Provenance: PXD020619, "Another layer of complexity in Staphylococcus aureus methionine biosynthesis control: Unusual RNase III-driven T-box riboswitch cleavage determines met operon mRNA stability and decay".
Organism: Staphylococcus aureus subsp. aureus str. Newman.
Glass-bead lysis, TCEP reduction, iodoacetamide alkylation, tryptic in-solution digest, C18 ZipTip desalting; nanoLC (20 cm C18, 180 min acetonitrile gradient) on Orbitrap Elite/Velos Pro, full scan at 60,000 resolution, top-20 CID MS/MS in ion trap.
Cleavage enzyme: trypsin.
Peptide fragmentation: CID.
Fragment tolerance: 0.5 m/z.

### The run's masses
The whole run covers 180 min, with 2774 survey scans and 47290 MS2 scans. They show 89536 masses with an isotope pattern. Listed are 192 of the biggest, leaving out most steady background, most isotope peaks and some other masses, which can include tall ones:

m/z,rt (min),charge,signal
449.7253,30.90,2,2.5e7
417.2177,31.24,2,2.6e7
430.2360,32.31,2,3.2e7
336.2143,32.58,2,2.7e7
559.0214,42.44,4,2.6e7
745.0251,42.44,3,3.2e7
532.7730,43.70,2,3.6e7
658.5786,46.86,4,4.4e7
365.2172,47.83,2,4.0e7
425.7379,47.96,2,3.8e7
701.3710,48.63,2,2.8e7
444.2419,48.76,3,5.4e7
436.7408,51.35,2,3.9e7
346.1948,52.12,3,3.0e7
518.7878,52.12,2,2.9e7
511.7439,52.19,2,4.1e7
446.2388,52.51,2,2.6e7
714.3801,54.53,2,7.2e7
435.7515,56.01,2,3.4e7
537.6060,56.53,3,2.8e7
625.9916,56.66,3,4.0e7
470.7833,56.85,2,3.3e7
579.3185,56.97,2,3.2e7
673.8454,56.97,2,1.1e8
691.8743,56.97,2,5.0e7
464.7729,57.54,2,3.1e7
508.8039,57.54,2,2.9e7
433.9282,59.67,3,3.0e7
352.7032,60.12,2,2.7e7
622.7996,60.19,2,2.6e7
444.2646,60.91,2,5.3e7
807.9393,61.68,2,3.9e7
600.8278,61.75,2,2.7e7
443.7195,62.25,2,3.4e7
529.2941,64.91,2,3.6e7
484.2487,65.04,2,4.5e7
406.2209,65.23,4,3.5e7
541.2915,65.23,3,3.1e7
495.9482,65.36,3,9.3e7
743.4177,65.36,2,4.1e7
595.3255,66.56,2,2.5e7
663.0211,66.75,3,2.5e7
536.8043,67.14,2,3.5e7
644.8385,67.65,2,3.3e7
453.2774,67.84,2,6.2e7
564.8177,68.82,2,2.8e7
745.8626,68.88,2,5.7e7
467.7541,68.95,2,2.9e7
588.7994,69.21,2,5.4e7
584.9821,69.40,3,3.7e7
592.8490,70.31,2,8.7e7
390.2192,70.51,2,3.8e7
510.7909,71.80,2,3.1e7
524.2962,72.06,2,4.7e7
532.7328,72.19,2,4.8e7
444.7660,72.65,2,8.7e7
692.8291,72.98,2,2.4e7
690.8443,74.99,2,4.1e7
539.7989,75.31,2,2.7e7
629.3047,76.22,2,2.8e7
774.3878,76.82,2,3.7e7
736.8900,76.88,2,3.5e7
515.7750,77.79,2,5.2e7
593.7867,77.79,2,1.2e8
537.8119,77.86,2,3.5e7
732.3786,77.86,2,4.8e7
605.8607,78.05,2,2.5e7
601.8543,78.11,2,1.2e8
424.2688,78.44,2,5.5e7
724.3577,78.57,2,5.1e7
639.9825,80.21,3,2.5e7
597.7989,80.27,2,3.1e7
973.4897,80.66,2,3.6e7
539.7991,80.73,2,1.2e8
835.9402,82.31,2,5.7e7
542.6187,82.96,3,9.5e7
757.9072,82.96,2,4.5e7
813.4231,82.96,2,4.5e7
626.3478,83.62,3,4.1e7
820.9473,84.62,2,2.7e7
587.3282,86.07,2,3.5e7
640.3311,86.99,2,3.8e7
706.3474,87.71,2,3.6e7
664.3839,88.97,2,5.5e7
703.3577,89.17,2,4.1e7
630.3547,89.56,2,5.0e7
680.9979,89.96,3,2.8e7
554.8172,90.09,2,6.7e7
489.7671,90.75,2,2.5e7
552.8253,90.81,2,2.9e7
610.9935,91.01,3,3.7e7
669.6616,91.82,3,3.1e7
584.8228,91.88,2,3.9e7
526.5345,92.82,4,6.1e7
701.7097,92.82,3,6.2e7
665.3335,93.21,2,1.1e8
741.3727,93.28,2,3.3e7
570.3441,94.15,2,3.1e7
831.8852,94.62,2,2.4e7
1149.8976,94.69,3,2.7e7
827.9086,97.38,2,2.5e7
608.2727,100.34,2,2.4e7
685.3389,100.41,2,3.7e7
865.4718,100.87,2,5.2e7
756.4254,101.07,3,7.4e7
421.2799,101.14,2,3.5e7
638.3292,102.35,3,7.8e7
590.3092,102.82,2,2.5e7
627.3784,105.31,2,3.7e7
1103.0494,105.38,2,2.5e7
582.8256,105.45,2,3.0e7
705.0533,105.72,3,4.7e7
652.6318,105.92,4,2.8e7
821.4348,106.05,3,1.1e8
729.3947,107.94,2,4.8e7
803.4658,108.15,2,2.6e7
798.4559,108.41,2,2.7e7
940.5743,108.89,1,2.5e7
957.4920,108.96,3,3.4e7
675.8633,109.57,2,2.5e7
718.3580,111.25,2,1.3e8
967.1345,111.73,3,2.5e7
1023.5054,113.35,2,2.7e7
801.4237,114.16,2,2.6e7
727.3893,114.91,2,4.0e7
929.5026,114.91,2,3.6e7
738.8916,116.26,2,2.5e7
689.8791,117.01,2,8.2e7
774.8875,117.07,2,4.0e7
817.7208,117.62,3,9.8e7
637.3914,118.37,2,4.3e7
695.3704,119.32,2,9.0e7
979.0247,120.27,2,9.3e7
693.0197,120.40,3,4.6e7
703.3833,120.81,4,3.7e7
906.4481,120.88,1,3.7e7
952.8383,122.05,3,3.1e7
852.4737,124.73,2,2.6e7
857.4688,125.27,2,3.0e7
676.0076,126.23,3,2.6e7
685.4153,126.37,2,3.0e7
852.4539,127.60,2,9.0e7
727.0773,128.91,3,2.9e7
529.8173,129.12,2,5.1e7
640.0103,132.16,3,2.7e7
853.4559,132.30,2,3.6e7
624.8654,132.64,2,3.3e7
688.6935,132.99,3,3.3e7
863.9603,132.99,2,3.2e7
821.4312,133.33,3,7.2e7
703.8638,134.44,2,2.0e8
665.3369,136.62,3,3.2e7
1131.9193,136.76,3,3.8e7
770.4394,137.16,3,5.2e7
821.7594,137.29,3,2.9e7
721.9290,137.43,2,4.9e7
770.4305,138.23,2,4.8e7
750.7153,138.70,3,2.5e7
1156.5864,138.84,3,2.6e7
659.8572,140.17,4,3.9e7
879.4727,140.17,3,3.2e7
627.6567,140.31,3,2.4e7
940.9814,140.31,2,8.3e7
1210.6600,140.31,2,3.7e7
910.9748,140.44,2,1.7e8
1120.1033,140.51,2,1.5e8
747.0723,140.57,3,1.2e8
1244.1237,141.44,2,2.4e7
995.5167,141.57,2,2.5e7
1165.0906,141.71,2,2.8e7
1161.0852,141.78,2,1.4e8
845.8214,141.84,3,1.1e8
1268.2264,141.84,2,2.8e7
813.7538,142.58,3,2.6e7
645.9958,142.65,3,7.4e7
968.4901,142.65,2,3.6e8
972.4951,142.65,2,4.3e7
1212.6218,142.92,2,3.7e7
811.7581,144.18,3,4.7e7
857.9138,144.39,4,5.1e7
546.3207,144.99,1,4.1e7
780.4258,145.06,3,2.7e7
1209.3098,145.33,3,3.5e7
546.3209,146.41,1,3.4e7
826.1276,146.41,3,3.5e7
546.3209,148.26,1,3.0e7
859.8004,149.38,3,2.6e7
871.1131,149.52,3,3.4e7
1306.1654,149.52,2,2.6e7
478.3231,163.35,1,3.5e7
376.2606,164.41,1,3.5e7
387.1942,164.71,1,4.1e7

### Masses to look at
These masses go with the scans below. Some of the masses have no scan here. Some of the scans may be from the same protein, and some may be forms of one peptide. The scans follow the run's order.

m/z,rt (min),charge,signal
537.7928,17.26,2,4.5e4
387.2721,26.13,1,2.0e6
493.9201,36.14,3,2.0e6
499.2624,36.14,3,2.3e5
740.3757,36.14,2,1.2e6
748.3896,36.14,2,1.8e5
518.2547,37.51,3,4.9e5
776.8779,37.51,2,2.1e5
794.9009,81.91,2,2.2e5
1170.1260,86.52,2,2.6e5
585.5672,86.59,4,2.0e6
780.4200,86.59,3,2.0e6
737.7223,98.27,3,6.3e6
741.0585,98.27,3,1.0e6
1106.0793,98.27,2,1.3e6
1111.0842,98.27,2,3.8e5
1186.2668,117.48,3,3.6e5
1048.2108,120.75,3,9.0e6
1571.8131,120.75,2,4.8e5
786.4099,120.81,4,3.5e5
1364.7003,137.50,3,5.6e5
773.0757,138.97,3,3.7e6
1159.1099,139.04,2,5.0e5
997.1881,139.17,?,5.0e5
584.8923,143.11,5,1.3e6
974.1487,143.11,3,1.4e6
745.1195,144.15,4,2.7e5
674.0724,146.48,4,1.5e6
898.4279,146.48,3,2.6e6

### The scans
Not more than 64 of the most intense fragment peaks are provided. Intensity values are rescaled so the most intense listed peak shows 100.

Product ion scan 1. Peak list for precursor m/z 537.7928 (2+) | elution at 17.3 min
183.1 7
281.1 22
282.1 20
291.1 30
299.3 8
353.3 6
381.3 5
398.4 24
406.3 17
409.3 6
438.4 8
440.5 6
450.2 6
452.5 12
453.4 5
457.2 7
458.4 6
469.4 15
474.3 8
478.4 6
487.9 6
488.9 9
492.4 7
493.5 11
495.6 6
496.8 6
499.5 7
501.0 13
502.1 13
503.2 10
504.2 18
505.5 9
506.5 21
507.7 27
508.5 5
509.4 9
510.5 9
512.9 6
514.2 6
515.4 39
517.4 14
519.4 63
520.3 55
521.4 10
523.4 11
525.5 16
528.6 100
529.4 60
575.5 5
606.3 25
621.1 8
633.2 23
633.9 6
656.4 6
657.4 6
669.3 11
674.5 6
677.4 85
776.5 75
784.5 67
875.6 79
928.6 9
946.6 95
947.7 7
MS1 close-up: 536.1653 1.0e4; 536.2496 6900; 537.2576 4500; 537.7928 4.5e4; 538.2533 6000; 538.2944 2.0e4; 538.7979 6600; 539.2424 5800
ID: KAVVAAEDSGK, 0.99
Fragment assignments: 291.1: y3, 406.3: y4, 606.3: y6, 677.4: y7, 776.5: y8, 875.6: y9, 438.4: y9^2+, 946.6: y10, 299.3: b3, 398.4: b4, 469.4: b5, 669.3: b7, 784.5: b8, 928.6: b10, 183.1: b2-17, 381.3: b4-17, 523.4: b6-17, 528.6: prec-18^2+, 947.7: y10 M+1

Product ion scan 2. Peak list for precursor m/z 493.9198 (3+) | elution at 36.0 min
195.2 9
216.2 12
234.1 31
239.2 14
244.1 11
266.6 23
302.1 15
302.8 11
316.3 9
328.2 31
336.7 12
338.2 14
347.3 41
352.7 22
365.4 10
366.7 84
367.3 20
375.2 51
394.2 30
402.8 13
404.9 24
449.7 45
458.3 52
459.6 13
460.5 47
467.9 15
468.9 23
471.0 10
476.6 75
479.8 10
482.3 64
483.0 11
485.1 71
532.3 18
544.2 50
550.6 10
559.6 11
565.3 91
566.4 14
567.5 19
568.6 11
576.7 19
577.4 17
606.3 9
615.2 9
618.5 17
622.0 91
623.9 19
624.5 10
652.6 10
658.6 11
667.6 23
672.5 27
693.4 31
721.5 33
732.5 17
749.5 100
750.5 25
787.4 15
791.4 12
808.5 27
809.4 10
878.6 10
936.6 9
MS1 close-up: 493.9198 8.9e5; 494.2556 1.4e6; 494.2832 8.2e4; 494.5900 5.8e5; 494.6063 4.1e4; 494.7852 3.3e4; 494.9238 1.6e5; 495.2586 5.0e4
ID: KAQSEQDQAFLSK, 0.99
Fragment assignments: 234.1: y2, 565.3: y5, 693.4: y6, 808.5: y7, 404.9: y7^2+, 936.6: y8, 468.9: y8^2+, 576.7: y10^2+, 328.2: b3, 544.2: b5, 672.5: b6, 336.7: b6^2+, 787.4: b7, 394.2: b7^2+, 458.3: b8^2+, 567.5: b10^2+, 623.9: b11^2+, 216.2: y2-18, 347.3: y3 or y6^2+, 667.6: b12^2+ or y12-18^2+, 566.4: y5 M+1, 809.4: y7 M+1

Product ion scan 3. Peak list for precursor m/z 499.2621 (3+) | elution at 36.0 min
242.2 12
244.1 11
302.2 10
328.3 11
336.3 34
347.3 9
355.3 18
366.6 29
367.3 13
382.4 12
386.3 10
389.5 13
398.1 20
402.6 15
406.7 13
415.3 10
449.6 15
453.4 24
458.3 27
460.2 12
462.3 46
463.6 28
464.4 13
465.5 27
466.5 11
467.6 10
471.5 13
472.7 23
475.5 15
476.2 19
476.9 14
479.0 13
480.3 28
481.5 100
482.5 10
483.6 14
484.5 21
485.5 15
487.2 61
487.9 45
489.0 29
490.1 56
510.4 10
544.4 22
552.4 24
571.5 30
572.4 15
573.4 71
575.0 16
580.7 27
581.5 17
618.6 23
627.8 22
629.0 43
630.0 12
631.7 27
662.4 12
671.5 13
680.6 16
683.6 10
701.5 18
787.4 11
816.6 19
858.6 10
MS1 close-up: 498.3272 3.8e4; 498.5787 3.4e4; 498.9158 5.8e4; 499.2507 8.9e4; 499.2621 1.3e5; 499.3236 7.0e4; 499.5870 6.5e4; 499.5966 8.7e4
ID: K[Label:13C(6)15N(2)]AQSEQDQAFLSK[Label:13C(6)15N(2)], 0.99
Fragment assignments: 242.2: y2, 355.3: y3, 573.4: y5, 701.5: y6, 816.6: y7, 472.7: y8^2+, 336.3: b3, 552.4: b5, 462.3: b8^2+, 571.5: b10^2+, 627.8: b11^2+, 671.5: b12^2+ or y12-18^2+, 680.6: y12^2+ or b6

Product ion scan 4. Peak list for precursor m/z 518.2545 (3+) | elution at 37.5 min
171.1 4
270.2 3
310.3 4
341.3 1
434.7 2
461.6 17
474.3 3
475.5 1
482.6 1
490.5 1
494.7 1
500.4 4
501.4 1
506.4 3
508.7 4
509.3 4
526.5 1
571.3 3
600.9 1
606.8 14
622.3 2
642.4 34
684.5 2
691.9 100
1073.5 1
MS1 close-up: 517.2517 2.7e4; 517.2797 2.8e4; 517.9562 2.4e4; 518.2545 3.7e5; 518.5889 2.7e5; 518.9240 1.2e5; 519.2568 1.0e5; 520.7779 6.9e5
ID: AVVAAEDSGKAEDYK, 0.99
Fragment assignments: 310.3: y2, 571.3: y10^2+, 606.8: y11^2+, 642.4: y12^2+, 691.9: y13^2+, 461.6: y13^3+, 171.1: b2, 270.2: b3, 341.3: b4, 500.4: b11^2+, 622.3: b13^2+

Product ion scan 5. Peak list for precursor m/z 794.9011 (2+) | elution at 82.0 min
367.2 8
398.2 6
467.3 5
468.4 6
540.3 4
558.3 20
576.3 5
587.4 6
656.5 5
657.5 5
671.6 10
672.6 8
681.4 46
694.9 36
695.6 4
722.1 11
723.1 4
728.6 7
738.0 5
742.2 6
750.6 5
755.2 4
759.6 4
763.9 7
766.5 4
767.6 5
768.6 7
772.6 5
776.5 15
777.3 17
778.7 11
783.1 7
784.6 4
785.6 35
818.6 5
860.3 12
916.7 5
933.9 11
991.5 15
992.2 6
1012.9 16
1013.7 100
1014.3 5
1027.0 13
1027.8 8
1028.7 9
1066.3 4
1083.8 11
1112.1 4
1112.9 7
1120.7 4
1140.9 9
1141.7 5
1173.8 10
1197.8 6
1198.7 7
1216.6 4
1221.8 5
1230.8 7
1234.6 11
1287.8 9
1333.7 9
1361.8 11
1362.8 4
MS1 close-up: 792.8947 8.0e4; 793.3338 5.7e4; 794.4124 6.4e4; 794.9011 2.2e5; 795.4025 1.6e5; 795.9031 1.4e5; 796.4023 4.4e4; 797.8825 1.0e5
ID: SLTGGC[Carbamidomethyl]PMGPYIVTK[Label:13C(6)15N(2)], 0.99
Fragment assignments: 468.4: y4, 728.6: y6, 785.6: y7, 916.7: y8, 1013.7: y9, 1173.8: y10, 587.4: y10^2+, 1230.8: y11, 1287.8: y12, 694.9: y13^2+, 576.3: b6, 1234.6: b12, 1333.7: b13, 767.6: y7-18, 768.6: y7-17, 398.2: b5-18, 558.3: b6-18, 1216.6: b12-18, 776.5: a8

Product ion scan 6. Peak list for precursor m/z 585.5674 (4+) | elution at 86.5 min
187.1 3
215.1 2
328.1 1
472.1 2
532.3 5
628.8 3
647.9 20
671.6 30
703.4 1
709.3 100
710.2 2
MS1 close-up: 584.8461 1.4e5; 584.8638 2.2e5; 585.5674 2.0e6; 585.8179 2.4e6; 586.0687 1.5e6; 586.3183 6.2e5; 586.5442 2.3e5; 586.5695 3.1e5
ID: TLLAGLQQNHTLDFQEQVRK, 0.90
Fragment assignments: 628.8: y15^3+, 647.9: y16^3+, 671.6: y17^3+, 709.3: y18^3+, 215.1: b2, 328.1: b3, 187.1: a2

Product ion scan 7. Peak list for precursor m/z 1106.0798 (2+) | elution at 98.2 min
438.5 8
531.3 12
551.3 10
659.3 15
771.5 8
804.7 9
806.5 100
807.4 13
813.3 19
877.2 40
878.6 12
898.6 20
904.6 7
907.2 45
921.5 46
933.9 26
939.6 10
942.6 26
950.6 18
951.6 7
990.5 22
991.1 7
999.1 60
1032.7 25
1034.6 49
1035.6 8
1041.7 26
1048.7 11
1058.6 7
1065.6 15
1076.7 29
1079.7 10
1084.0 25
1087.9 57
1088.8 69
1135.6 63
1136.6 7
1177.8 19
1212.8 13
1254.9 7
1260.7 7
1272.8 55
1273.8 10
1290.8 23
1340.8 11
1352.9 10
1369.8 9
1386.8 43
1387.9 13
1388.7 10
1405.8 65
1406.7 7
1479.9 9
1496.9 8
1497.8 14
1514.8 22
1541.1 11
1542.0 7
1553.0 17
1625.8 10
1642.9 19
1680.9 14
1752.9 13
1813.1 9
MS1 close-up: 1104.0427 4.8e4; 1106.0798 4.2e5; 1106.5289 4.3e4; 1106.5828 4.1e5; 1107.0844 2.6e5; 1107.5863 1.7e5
ID: TLLAGLQQNHTLDFQEQVR, 0.99
Fragment assignments: 531.3: y4, 659.3: y5, 806.5: y6, 921.5: y7, 1034.6: y8, 1135.6: y9, 1272.8: y10, 1386.8: y11, 1514.8: y12, 1642.9: y13, 878.6: y14^2+, 1813.1: y15, 907.2: y15^2+, 942.6: y16^2+, 999.1: y17^2+, 939.6: b9, 1076.7: b10, 1177.8: b11, 1290.8: b12, 1405.8: b13, 1553.0: b14, 1680.9: b15, 904.6: y7-17, 1496.9: y12-18, 1497.8: y12-17, 1625.8: y13-17, 551.3: b6-18, 1058.6: b10-18, 1048.7: a10, 807.4: y6 M+1, 1035.6: y8 M+1, 1136.6: y9 M+1, 1387.9: y11 M+1, 1406.7: b13 M+1

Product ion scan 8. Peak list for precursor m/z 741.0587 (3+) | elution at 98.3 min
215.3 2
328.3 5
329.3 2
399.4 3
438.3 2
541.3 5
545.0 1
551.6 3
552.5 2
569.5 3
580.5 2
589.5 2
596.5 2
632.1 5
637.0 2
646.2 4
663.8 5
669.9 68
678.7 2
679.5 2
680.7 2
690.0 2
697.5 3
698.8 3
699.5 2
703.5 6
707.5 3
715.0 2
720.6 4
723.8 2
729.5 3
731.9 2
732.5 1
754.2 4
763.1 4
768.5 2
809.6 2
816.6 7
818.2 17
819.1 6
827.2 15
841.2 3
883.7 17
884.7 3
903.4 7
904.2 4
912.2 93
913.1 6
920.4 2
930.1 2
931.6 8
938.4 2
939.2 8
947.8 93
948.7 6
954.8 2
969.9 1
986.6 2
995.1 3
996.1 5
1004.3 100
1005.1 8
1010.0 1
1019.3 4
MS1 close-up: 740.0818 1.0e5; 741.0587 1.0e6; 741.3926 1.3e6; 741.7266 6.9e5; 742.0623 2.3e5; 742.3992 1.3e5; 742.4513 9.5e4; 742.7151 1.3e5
Relative to scan 7, the neutral mass is about 10.01 Da heavier. Shifted by that mass, divided by the ion's charge: that scan's y4 to 541.3, y6 to 816.6, y7 to 931.6, y14^2+ to 883.7, y15^2+ to 912.2.
ID: TLLAGLQQNHTLDFQEQVR[Label:13C(6)15N(4)], 0.99
Fragment assignments: 541.3: y4, 816.6: y6, 931.6: y7, 698.8: y11^2+, 763.1: y12^2+, 827.2: y13^2+, 883.7: y14^2+, 912.2: y15^2+, 947.8: y16^2+, 1004.3: y17^2+, 669.9: y17^3+, 215.3: b2, 328.3: b3, 399.4: b4, 569.5: b6, 697.5: b7, 646.2: b12^2+, 703.5: b13^2+, 841.2: b15^2+, 1019.3: b18^2+, 818.2: y13-18^2+

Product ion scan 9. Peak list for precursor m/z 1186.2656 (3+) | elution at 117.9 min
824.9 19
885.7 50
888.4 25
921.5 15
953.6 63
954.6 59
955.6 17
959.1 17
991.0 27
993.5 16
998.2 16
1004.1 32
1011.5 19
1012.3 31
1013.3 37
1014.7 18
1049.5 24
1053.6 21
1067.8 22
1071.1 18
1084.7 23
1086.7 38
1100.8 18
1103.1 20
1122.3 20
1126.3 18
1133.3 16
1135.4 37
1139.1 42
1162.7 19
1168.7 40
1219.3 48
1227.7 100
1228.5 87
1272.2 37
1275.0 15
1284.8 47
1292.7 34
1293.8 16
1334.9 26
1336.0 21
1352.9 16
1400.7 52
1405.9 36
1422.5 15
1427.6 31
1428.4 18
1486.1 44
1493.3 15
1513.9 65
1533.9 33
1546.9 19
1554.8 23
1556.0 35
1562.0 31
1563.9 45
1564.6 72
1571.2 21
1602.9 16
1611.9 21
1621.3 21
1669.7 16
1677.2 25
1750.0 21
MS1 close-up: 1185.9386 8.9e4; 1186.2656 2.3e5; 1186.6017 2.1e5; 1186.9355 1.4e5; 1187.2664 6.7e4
ID: AASSLTGDNATIPN[Deamidated]HKDITDQLDYEGELGIVIGK, 0.50; or AASSLTGDNATIPNHKDITDQLDYEGELGIVIGK with an M+1 precursor, 0.30; or AASSLTGDN[Deamidated]ATIPNHKDITDQLDYEGELGIVIGK, 0.05
Fragment assignments, taking the likeliest candidate: 885.7: y9, 1014.7: y10, 1292.7: y12, 1405.9: y13, 1533.9: y14, 1750.0: y16, 1053.6: y19^2+, 1122.3: y20^2+, 1284.8: y23^2+, 1427.6: y26^2+, 1513.9: y28^2+, 1564.6: y29^2+, 1139.1: y32^3+, 888.4: b10, 1133.3: b22^2+, 1272.2: b24^2+, 953.6: b27^3+, 1067.8: b21-18^2+, 1611.9: b31-18^2+ or y30-18^2+, 1293.8: y12 M+1

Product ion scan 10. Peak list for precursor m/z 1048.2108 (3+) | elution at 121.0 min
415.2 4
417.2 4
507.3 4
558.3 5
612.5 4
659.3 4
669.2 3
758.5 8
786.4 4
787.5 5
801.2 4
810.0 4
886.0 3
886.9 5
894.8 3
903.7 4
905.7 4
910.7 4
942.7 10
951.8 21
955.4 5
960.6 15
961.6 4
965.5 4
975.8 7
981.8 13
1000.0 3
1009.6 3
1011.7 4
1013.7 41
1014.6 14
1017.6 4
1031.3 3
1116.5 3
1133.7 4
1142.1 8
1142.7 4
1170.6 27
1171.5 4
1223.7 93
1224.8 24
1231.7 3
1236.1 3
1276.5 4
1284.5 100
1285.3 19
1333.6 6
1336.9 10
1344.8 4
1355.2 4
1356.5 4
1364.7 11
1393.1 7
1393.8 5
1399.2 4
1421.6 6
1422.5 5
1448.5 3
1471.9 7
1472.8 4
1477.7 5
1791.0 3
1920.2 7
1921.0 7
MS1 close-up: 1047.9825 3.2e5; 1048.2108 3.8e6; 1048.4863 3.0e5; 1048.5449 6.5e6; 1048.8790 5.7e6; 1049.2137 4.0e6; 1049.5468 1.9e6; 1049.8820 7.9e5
Relative to scan 5, the neutral mass is about 1553.82 Da heavier. Recurring here: scan 5's b13. Moved by the same mass, divided by the ion's charge: scan 5's y10^2+ to 1364.7 (y24^2+ here), y13^2+ to 1471.9 (y27^2+ here).
ID: SLTGGC[Carbamidomethyl]PMGPYIVTKDELPLPENVNIVTK, 0.99
Fragment assignments: 787.5: y7, 1013.7: y9, 507.3: y9^2+, 1223.7: y11, 612.5: y11^2+, 1336.9: y12, 905.7: y16^2+, 955.4: y17^2+, 1011.7: y18^2+, 1170.6: y21^2+, 1284.5: y23^2+, 1364.7: y24^2+, 1393.1: y25^2+, 1421.6: y26^2+, 1471.9: y27^2+, 981.8: y27^3+, 1333.6: b13, 1920.2: b18, 960.6: b18^2+, 1448.5: b27^2+, 558.3: b6-18, 786.4: b8-18, 951.8: b18-18^2+, 1014.6: y9 M+1, 1224.8: y11 M+1, 1921.0: b18 M+1

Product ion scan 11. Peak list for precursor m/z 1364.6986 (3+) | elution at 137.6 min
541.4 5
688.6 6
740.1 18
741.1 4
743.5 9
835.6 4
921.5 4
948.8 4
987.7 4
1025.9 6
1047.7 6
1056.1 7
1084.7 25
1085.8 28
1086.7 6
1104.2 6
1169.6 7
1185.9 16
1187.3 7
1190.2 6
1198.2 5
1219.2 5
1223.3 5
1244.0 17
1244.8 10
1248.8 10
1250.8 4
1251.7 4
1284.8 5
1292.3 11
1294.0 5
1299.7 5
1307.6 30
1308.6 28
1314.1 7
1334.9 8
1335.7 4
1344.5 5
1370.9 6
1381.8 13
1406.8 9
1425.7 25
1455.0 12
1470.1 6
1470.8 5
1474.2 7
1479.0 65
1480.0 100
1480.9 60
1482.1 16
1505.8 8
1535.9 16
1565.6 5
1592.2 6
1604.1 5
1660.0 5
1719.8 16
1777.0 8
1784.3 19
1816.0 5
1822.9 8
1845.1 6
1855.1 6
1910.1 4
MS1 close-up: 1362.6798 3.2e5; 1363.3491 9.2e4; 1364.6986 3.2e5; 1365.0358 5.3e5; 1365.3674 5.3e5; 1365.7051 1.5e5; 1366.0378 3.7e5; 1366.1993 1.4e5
ID: AVVAAEDSGKAEDYKISFNDIEFLPPVTPPNNVIAFGR with an M+1 precursor, 0.90
Fragment assignments: 987.7: y9, 1084.7: y10, 1185.9: y11, 1284.8: y12, 1381.8: y13, 1479.0: y14, 740.1: y14^2+, 1592.2: y15, 541.4: b6, 743.5: b8, 1406.8: b14, 1056.1: b20^2+, 1250.8: b23^2+, 1307.6: b24^2+

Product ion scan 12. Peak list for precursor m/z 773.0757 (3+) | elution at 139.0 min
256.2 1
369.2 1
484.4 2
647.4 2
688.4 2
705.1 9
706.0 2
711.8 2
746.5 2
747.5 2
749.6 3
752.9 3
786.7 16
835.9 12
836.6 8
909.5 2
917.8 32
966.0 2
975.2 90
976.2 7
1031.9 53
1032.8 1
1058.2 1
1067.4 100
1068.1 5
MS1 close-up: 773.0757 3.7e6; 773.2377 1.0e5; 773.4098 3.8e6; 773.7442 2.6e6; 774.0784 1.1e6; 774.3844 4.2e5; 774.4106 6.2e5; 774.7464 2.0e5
ID: ALALDYVYGYTIINDITDRK, 0.90
Fragment assignments: 705.1: y12^2+, 786.7: y13^2+, 835.9: y14^2+, 917.8: y15^2+, 975.2: y16^2+, 1031.9: y17^2+, 1067.4: y18^2+, 749.6: y19^3+, 256.2: b3, 484.4: b5, 647.4: b6, 746.5: b7, 909.5: b8

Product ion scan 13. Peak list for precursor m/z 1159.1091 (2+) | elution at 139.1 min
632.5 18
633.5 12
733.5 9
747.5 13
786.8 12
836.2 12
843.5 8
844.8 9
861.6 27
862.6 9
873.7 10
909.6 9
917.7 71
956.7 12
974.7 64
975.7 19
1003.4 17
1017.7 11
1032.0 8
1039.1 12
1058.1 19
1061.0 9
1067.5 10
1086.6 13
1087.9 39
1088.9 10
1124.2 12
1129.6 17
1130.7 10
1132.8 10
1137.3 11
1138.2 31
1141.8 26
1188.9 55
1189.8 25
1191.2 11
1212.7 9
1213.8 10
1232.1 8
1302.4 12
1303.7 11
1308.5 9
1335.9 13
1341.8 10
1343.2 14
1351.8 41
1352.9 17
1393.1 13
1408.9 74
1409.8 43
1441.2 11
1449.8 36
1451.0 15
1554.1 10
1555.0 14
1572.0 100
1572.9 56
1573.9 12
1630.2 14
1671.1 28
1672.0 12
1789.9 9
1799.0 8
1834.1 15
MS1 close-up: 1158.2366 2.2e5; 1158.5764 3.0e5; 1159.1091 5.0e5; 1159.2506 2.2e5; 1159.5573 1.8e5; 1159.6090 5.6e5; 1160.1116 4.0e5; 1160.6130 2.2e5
The same neutral mass as scan 12, in a different charge state and at about the same time. The peaks in common include scan 12's b8, y13^2+, y14^2+, y15^2+ and y17^2+.
ID: ALALDYVYGYTIINDITDRK, 0.99
Fragment assignments: 632.5: y5, 747.5: y6, 861.6: y7, 974.7: y8, 1087.9: y9, 1188.9: y10, 1351.8: y11, 1408.9: y12, 1572.0: y13, 786.8: y13^2+, 1671.1: y14, 836.2: y14^2+, 1834.1: y15, 917.7: y15^2+, 1032.0: y17^2+, 909.6: b8, 1129.6: b10, 1799.0: b16, 956.7: y8-18, 1555.0: y13-17, 1212.7: b11-18, 862.6: y7 M+1, 975.7: y8 M+1, 1088.9: y9 M+1, 1130.7: b10 M+1, 1189.8: y10 M+1, 1352.9: y11 M+1, 1409.8: y12 M+1, 1572.9: y13 M+1, 1672.0: y14 M+1

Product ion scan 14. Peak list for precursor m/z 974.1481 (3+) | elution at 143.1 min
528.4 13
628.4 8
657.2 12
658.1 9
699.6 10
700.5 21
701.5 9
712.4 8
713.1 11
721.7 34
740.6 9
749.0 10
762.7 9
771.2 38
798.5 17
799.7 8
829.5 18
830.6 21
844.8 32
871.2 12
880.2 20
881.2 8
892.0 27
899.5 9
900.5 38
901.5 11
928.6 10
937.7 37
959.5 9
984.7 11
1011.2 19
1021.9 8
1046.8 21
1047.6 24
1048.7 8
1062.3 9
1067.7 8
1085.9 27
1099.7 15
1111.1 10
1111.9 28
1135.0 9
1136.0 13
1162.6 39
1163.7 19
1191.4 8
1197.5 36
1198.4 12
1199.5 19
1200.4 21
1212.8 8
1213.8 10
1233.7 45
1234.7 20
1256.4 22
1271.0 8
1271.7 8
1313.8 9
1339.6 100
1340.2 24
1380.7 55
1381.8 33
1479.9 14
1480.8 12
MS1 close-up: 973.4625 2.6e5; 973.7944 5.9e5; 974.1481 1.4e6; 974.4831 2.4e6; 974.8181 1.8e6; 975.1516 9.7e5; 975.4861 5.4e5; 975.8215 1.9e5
ID: VKREDAVWDLTQVFADFAEGDFHPK, 0.99
Fragment assignments: 528.4: y4, 700.5: y6, 829.5: y7, 900.5: y8, 1047.6: y9, 1162.6: y10, 1233.7: y11, 1380.7: y12, 1479.9: y13, 740.6: y13^2+, 1062.3: y18^2+, 1111.9: y19^2+, 628.4: b5, 798.5: b7, 984.7: b8, 1099.7: b9, 1212.8: b10, 1313.8: b11, 721.7: b12^2+, 771.2: b13^2+, 844.8: b14^2+, 880.2: b15^2+, 937.7: b16^2+, 1011.2: b17^2+, 1046.8: b18^2+, 1111.1: b19^2+, 1197.5: b21^2+, 1271.0: b22^2+, 1339.6: b23^2+, 712.4: b12-18^2+, 871.2: b15-18^2+, 928.6: b16-18^2+, 701.5: y6 M+1, 901.5: y8 M+1, 1048.7: y9 M+1, 1163.7: y10 M+1, 1234.7: y11 M+1, 1381.8: y12 M+1, 1480.8: y13 M+1

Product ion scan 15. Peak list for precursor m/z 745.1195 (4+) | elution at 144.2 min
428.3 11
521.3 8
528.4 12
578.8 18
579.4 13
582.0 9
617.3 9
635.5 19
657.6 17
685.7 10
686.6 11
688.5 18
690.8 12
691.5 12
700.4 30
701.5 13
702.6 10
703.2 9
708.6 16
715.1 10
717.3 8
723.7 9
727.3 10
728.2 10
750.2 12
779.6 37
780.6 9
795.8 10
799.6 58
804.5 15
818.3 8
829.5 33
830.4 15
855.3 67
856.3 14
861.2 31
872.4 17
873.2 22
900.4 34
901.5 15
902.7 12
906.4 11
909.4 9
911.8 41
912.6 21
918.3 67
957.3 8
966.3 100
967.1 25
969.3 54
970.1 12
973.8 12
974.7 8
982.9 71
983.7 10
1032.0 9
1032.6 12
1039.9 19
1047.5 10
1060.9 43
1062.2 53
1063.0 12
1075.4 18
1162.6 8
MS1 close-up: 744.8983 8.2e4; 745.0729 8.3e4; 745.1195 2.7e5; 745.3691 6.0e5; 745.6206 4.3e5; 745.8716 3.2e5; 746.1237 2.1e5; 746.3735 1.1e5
ID: [Carbamidomethyl]-VKREDAVWDLTQVFADFAEGDFHPK, 0.45; or something else, 0.55
Fragment assignments: 528.4: y4, 700.4: y6, 829.5: y7, 900.4: y8, 1047.5: y9, 1162.6: y10, 582.0: y10^2+, 690.8: y12^2+, 804.5: y14^2+, 911.8: y16^2+, 969.3: y17^2+, 1062.2: y18^2+, 428.3: b7^2+, 521.3: b8^2+, 578.8: b9^2+, 635.5: b10^2+, 750.2: b12^2+, 799.6: b13^2+, 873.2: b14^2+, 966.3: b16^2+, 1075.4: b18^2+, 855.3: y15^2+ or b7, 701.5: y6 M+1, 830.4: y7 M+1, 901.5: y8 M+1

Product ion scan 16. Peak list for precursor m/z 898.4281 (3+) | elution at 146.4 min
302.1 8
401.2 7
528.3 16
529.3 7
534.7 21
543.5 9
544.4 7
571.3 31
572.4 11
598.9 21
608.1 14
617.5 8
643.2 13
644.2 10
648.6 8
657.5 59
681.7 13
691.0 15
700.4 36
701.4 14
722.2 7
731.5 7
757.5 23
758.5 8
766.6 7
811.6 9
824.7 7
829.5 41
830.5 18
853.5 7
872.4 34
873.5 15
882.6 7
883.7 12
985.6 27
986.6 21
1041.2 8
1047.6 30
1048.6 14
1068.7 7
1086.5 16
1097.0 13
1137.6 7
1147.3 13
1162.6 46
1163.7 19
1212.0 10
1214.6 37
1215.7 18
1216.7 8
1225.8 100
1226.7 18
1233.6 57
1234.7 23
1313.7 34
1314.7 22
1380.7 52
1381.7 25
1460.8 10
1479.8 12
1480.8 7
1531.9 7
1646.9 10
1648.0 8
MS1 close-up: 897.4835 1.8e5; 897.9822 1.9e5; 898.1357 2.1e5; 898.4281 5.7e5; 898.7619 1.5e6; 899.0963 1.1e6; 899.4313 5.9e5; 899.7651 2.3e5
Relative to scan 14, this peptide measures about 227.16 Da lighter. The peaks in common include that scan's y4, y6, y7, y9, y10, y11, y12 and y13. Shifted by that mass: that scan's b5 to 401.2 (b3 here), b7 to 571.3 (b5 here), b8 to 757.5 (b6 here), b9 to 872.4 (b7 here), b10 to 985.6 (b8 here).
ID: REDAVWDLTQVFADFAEGDFHPK, 0.99
Fragment assignments: 528.3: y4, 643.2: y5, 700.4: y6, 829.5: y7, 1047.6: y9, 1162.6: y10, 1233.6: y11, 617.5: y11^2+, 1380.7: y12, 691.0: y12^2+, 1479.8: y13, 1147.3: y20^2+, 401.2: b3, 571.3: b5, 757.5: b6, 872.4: b7, 985.6: b8, 1086.5: b9, 1214.6: b10, 1313.7: b11, 657.5: b11^2+, 1460.8: b12, 1531.9: b13, 766.6: b13^2+, 1646.9: b14, 1225.8: b21^2+, 882.6: y8-18, 1068.7: b9-18, 648.6: b11-18^2+, 722.2: b12-18^2+, 608.1: b10^2+ or y16^3+, 529.3: y4 M+1, 572.4: b5 M+1, 701.4: y6 M+1, 758.5: b6 M+1, 830.5: y7 M+1, 873.5: b7 M+1, 986.6: b8 M+1, 1048.6: y9 M+1, 1163.7: y10 M+1, 1215.7: b10 M+1, 1234.7: y11 M+1, 1314.7: b11 M+1, 1381.7: y12 M+1, 1480.8: y13 M+1, 1648.0: b14 M+1

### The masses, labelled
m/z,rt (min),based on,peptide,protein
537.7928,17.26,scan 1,KAVVAAEDSGK,SAV0968
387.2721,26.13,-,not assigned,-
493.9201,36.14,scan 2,KAQSEQDQAFLSK,SAV0968
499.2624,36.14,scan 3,K[Label:13C(6)15N(2)]AQSEQDQAFLSK[Label:13C(6)15N(2)],SAV0968
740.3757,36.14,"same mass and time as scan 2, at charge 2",KAQSEQDQAFLSK,SAV0968
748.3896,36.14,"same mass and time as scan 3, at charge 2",K[Label:13C(6)15N(2)]AQSEQDQAFLSK[Label:13C(6)15N(2)],SAV0968
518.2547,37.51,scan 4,AVVAAEDSGKAEDYK,SAV0968
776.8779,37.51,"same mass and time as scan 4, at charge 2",AVVAAEDSGKAEDYK,SAV0968
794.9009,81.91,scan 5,SLTGGC[Carbamidomethyl]PMGPYIVTK[Label:13C(6)15N(2)],SAV0968
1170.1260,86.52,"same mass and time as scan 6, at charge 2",TLLAGLQQNHTLDFQEQVRK,SAV0968
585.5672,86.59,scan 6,TLLAGLQQNHTLDFQEQVRK,SAV0968
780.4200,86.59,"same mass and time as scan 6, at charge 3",TLLAGLQQNHTLDFQEQVRK,SAV0968
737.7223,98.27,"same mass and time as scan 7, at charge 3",TLLAGLQQNHTLDFQEQVR,SAV0968
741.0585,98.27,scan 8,TLLAGLQQNHTLDFQEQVR[Label:13C(6)15N(4)],SAV0968
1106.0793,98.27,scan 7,TLLAGLQQNHTLDFQEQVR,SAV0968
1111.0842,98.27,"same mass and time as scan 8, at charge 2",TLLAGLQQNHTLDFQEQVR[Label:13C(6)15N(4)],SAV0968
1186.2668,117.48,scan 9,AASSLTGDNATIPN[Deamidated]HKDITDQLDYEGELGIVIGK (modification uncertain),SAV0968
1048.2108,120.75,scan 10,SLTGGC[Carbamidomethyl]PMGPYIVTKDELPLPENVNIVTK,SAV0968
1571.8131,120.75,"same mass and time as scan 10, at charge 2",SLTGGC[Carbamidomethyl]PMGPYIVTKDELPLPENVNIVTK,SAV0968
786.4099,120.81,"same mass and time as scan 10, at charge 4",SLTGGC[Carbamidomethyl]PMGPYIVTKDELPLPENVNIVTK,SAV0968
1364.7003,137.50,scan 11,AVVAAEDSGKAEDYKISFNDIEFLPPVTPPNNVIAFGR with an M+1 precursor,SAV0968
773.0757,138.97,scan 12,ALALDYVYGYTIINDITDRK,SAV0968
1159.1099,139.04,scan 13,ALALDYVYGYTIINDITDRK,SAV0968
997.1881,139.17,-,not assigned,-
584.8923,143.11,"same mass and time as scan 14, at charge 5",VKREDAVWDLTQVFADFAEGDFHPK,SAV0968
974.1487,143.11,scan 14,VKREDAVWDLTQVFADFAEGDFHPK,SAV0968
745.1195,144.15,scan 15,[Carbamidomethyl]-VKREDAVWDLTQVFADFAEGDFHPK (only a guess),"SAV0968, if the peptide is right"
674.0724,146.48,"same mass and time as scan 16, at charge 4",REDAVWDLTQVFADFAEGDFHPK,SAV0968
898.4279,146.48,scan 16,REDAVWDLTQVFADFAEGDFHPK,SAV0968

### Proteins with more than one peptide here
- Scans 1, 2, 3, 4, 5, 6, 7, 8, 9, 10, 11, 12, 13, 14 and 16: 12 peptides of Uncharacterized protein SAV0968 (SAV0968, Q99VC2). These scans cover residues 18-100, 122-155 and 163-223 of its 300 residues. Scan 15 may belong here too.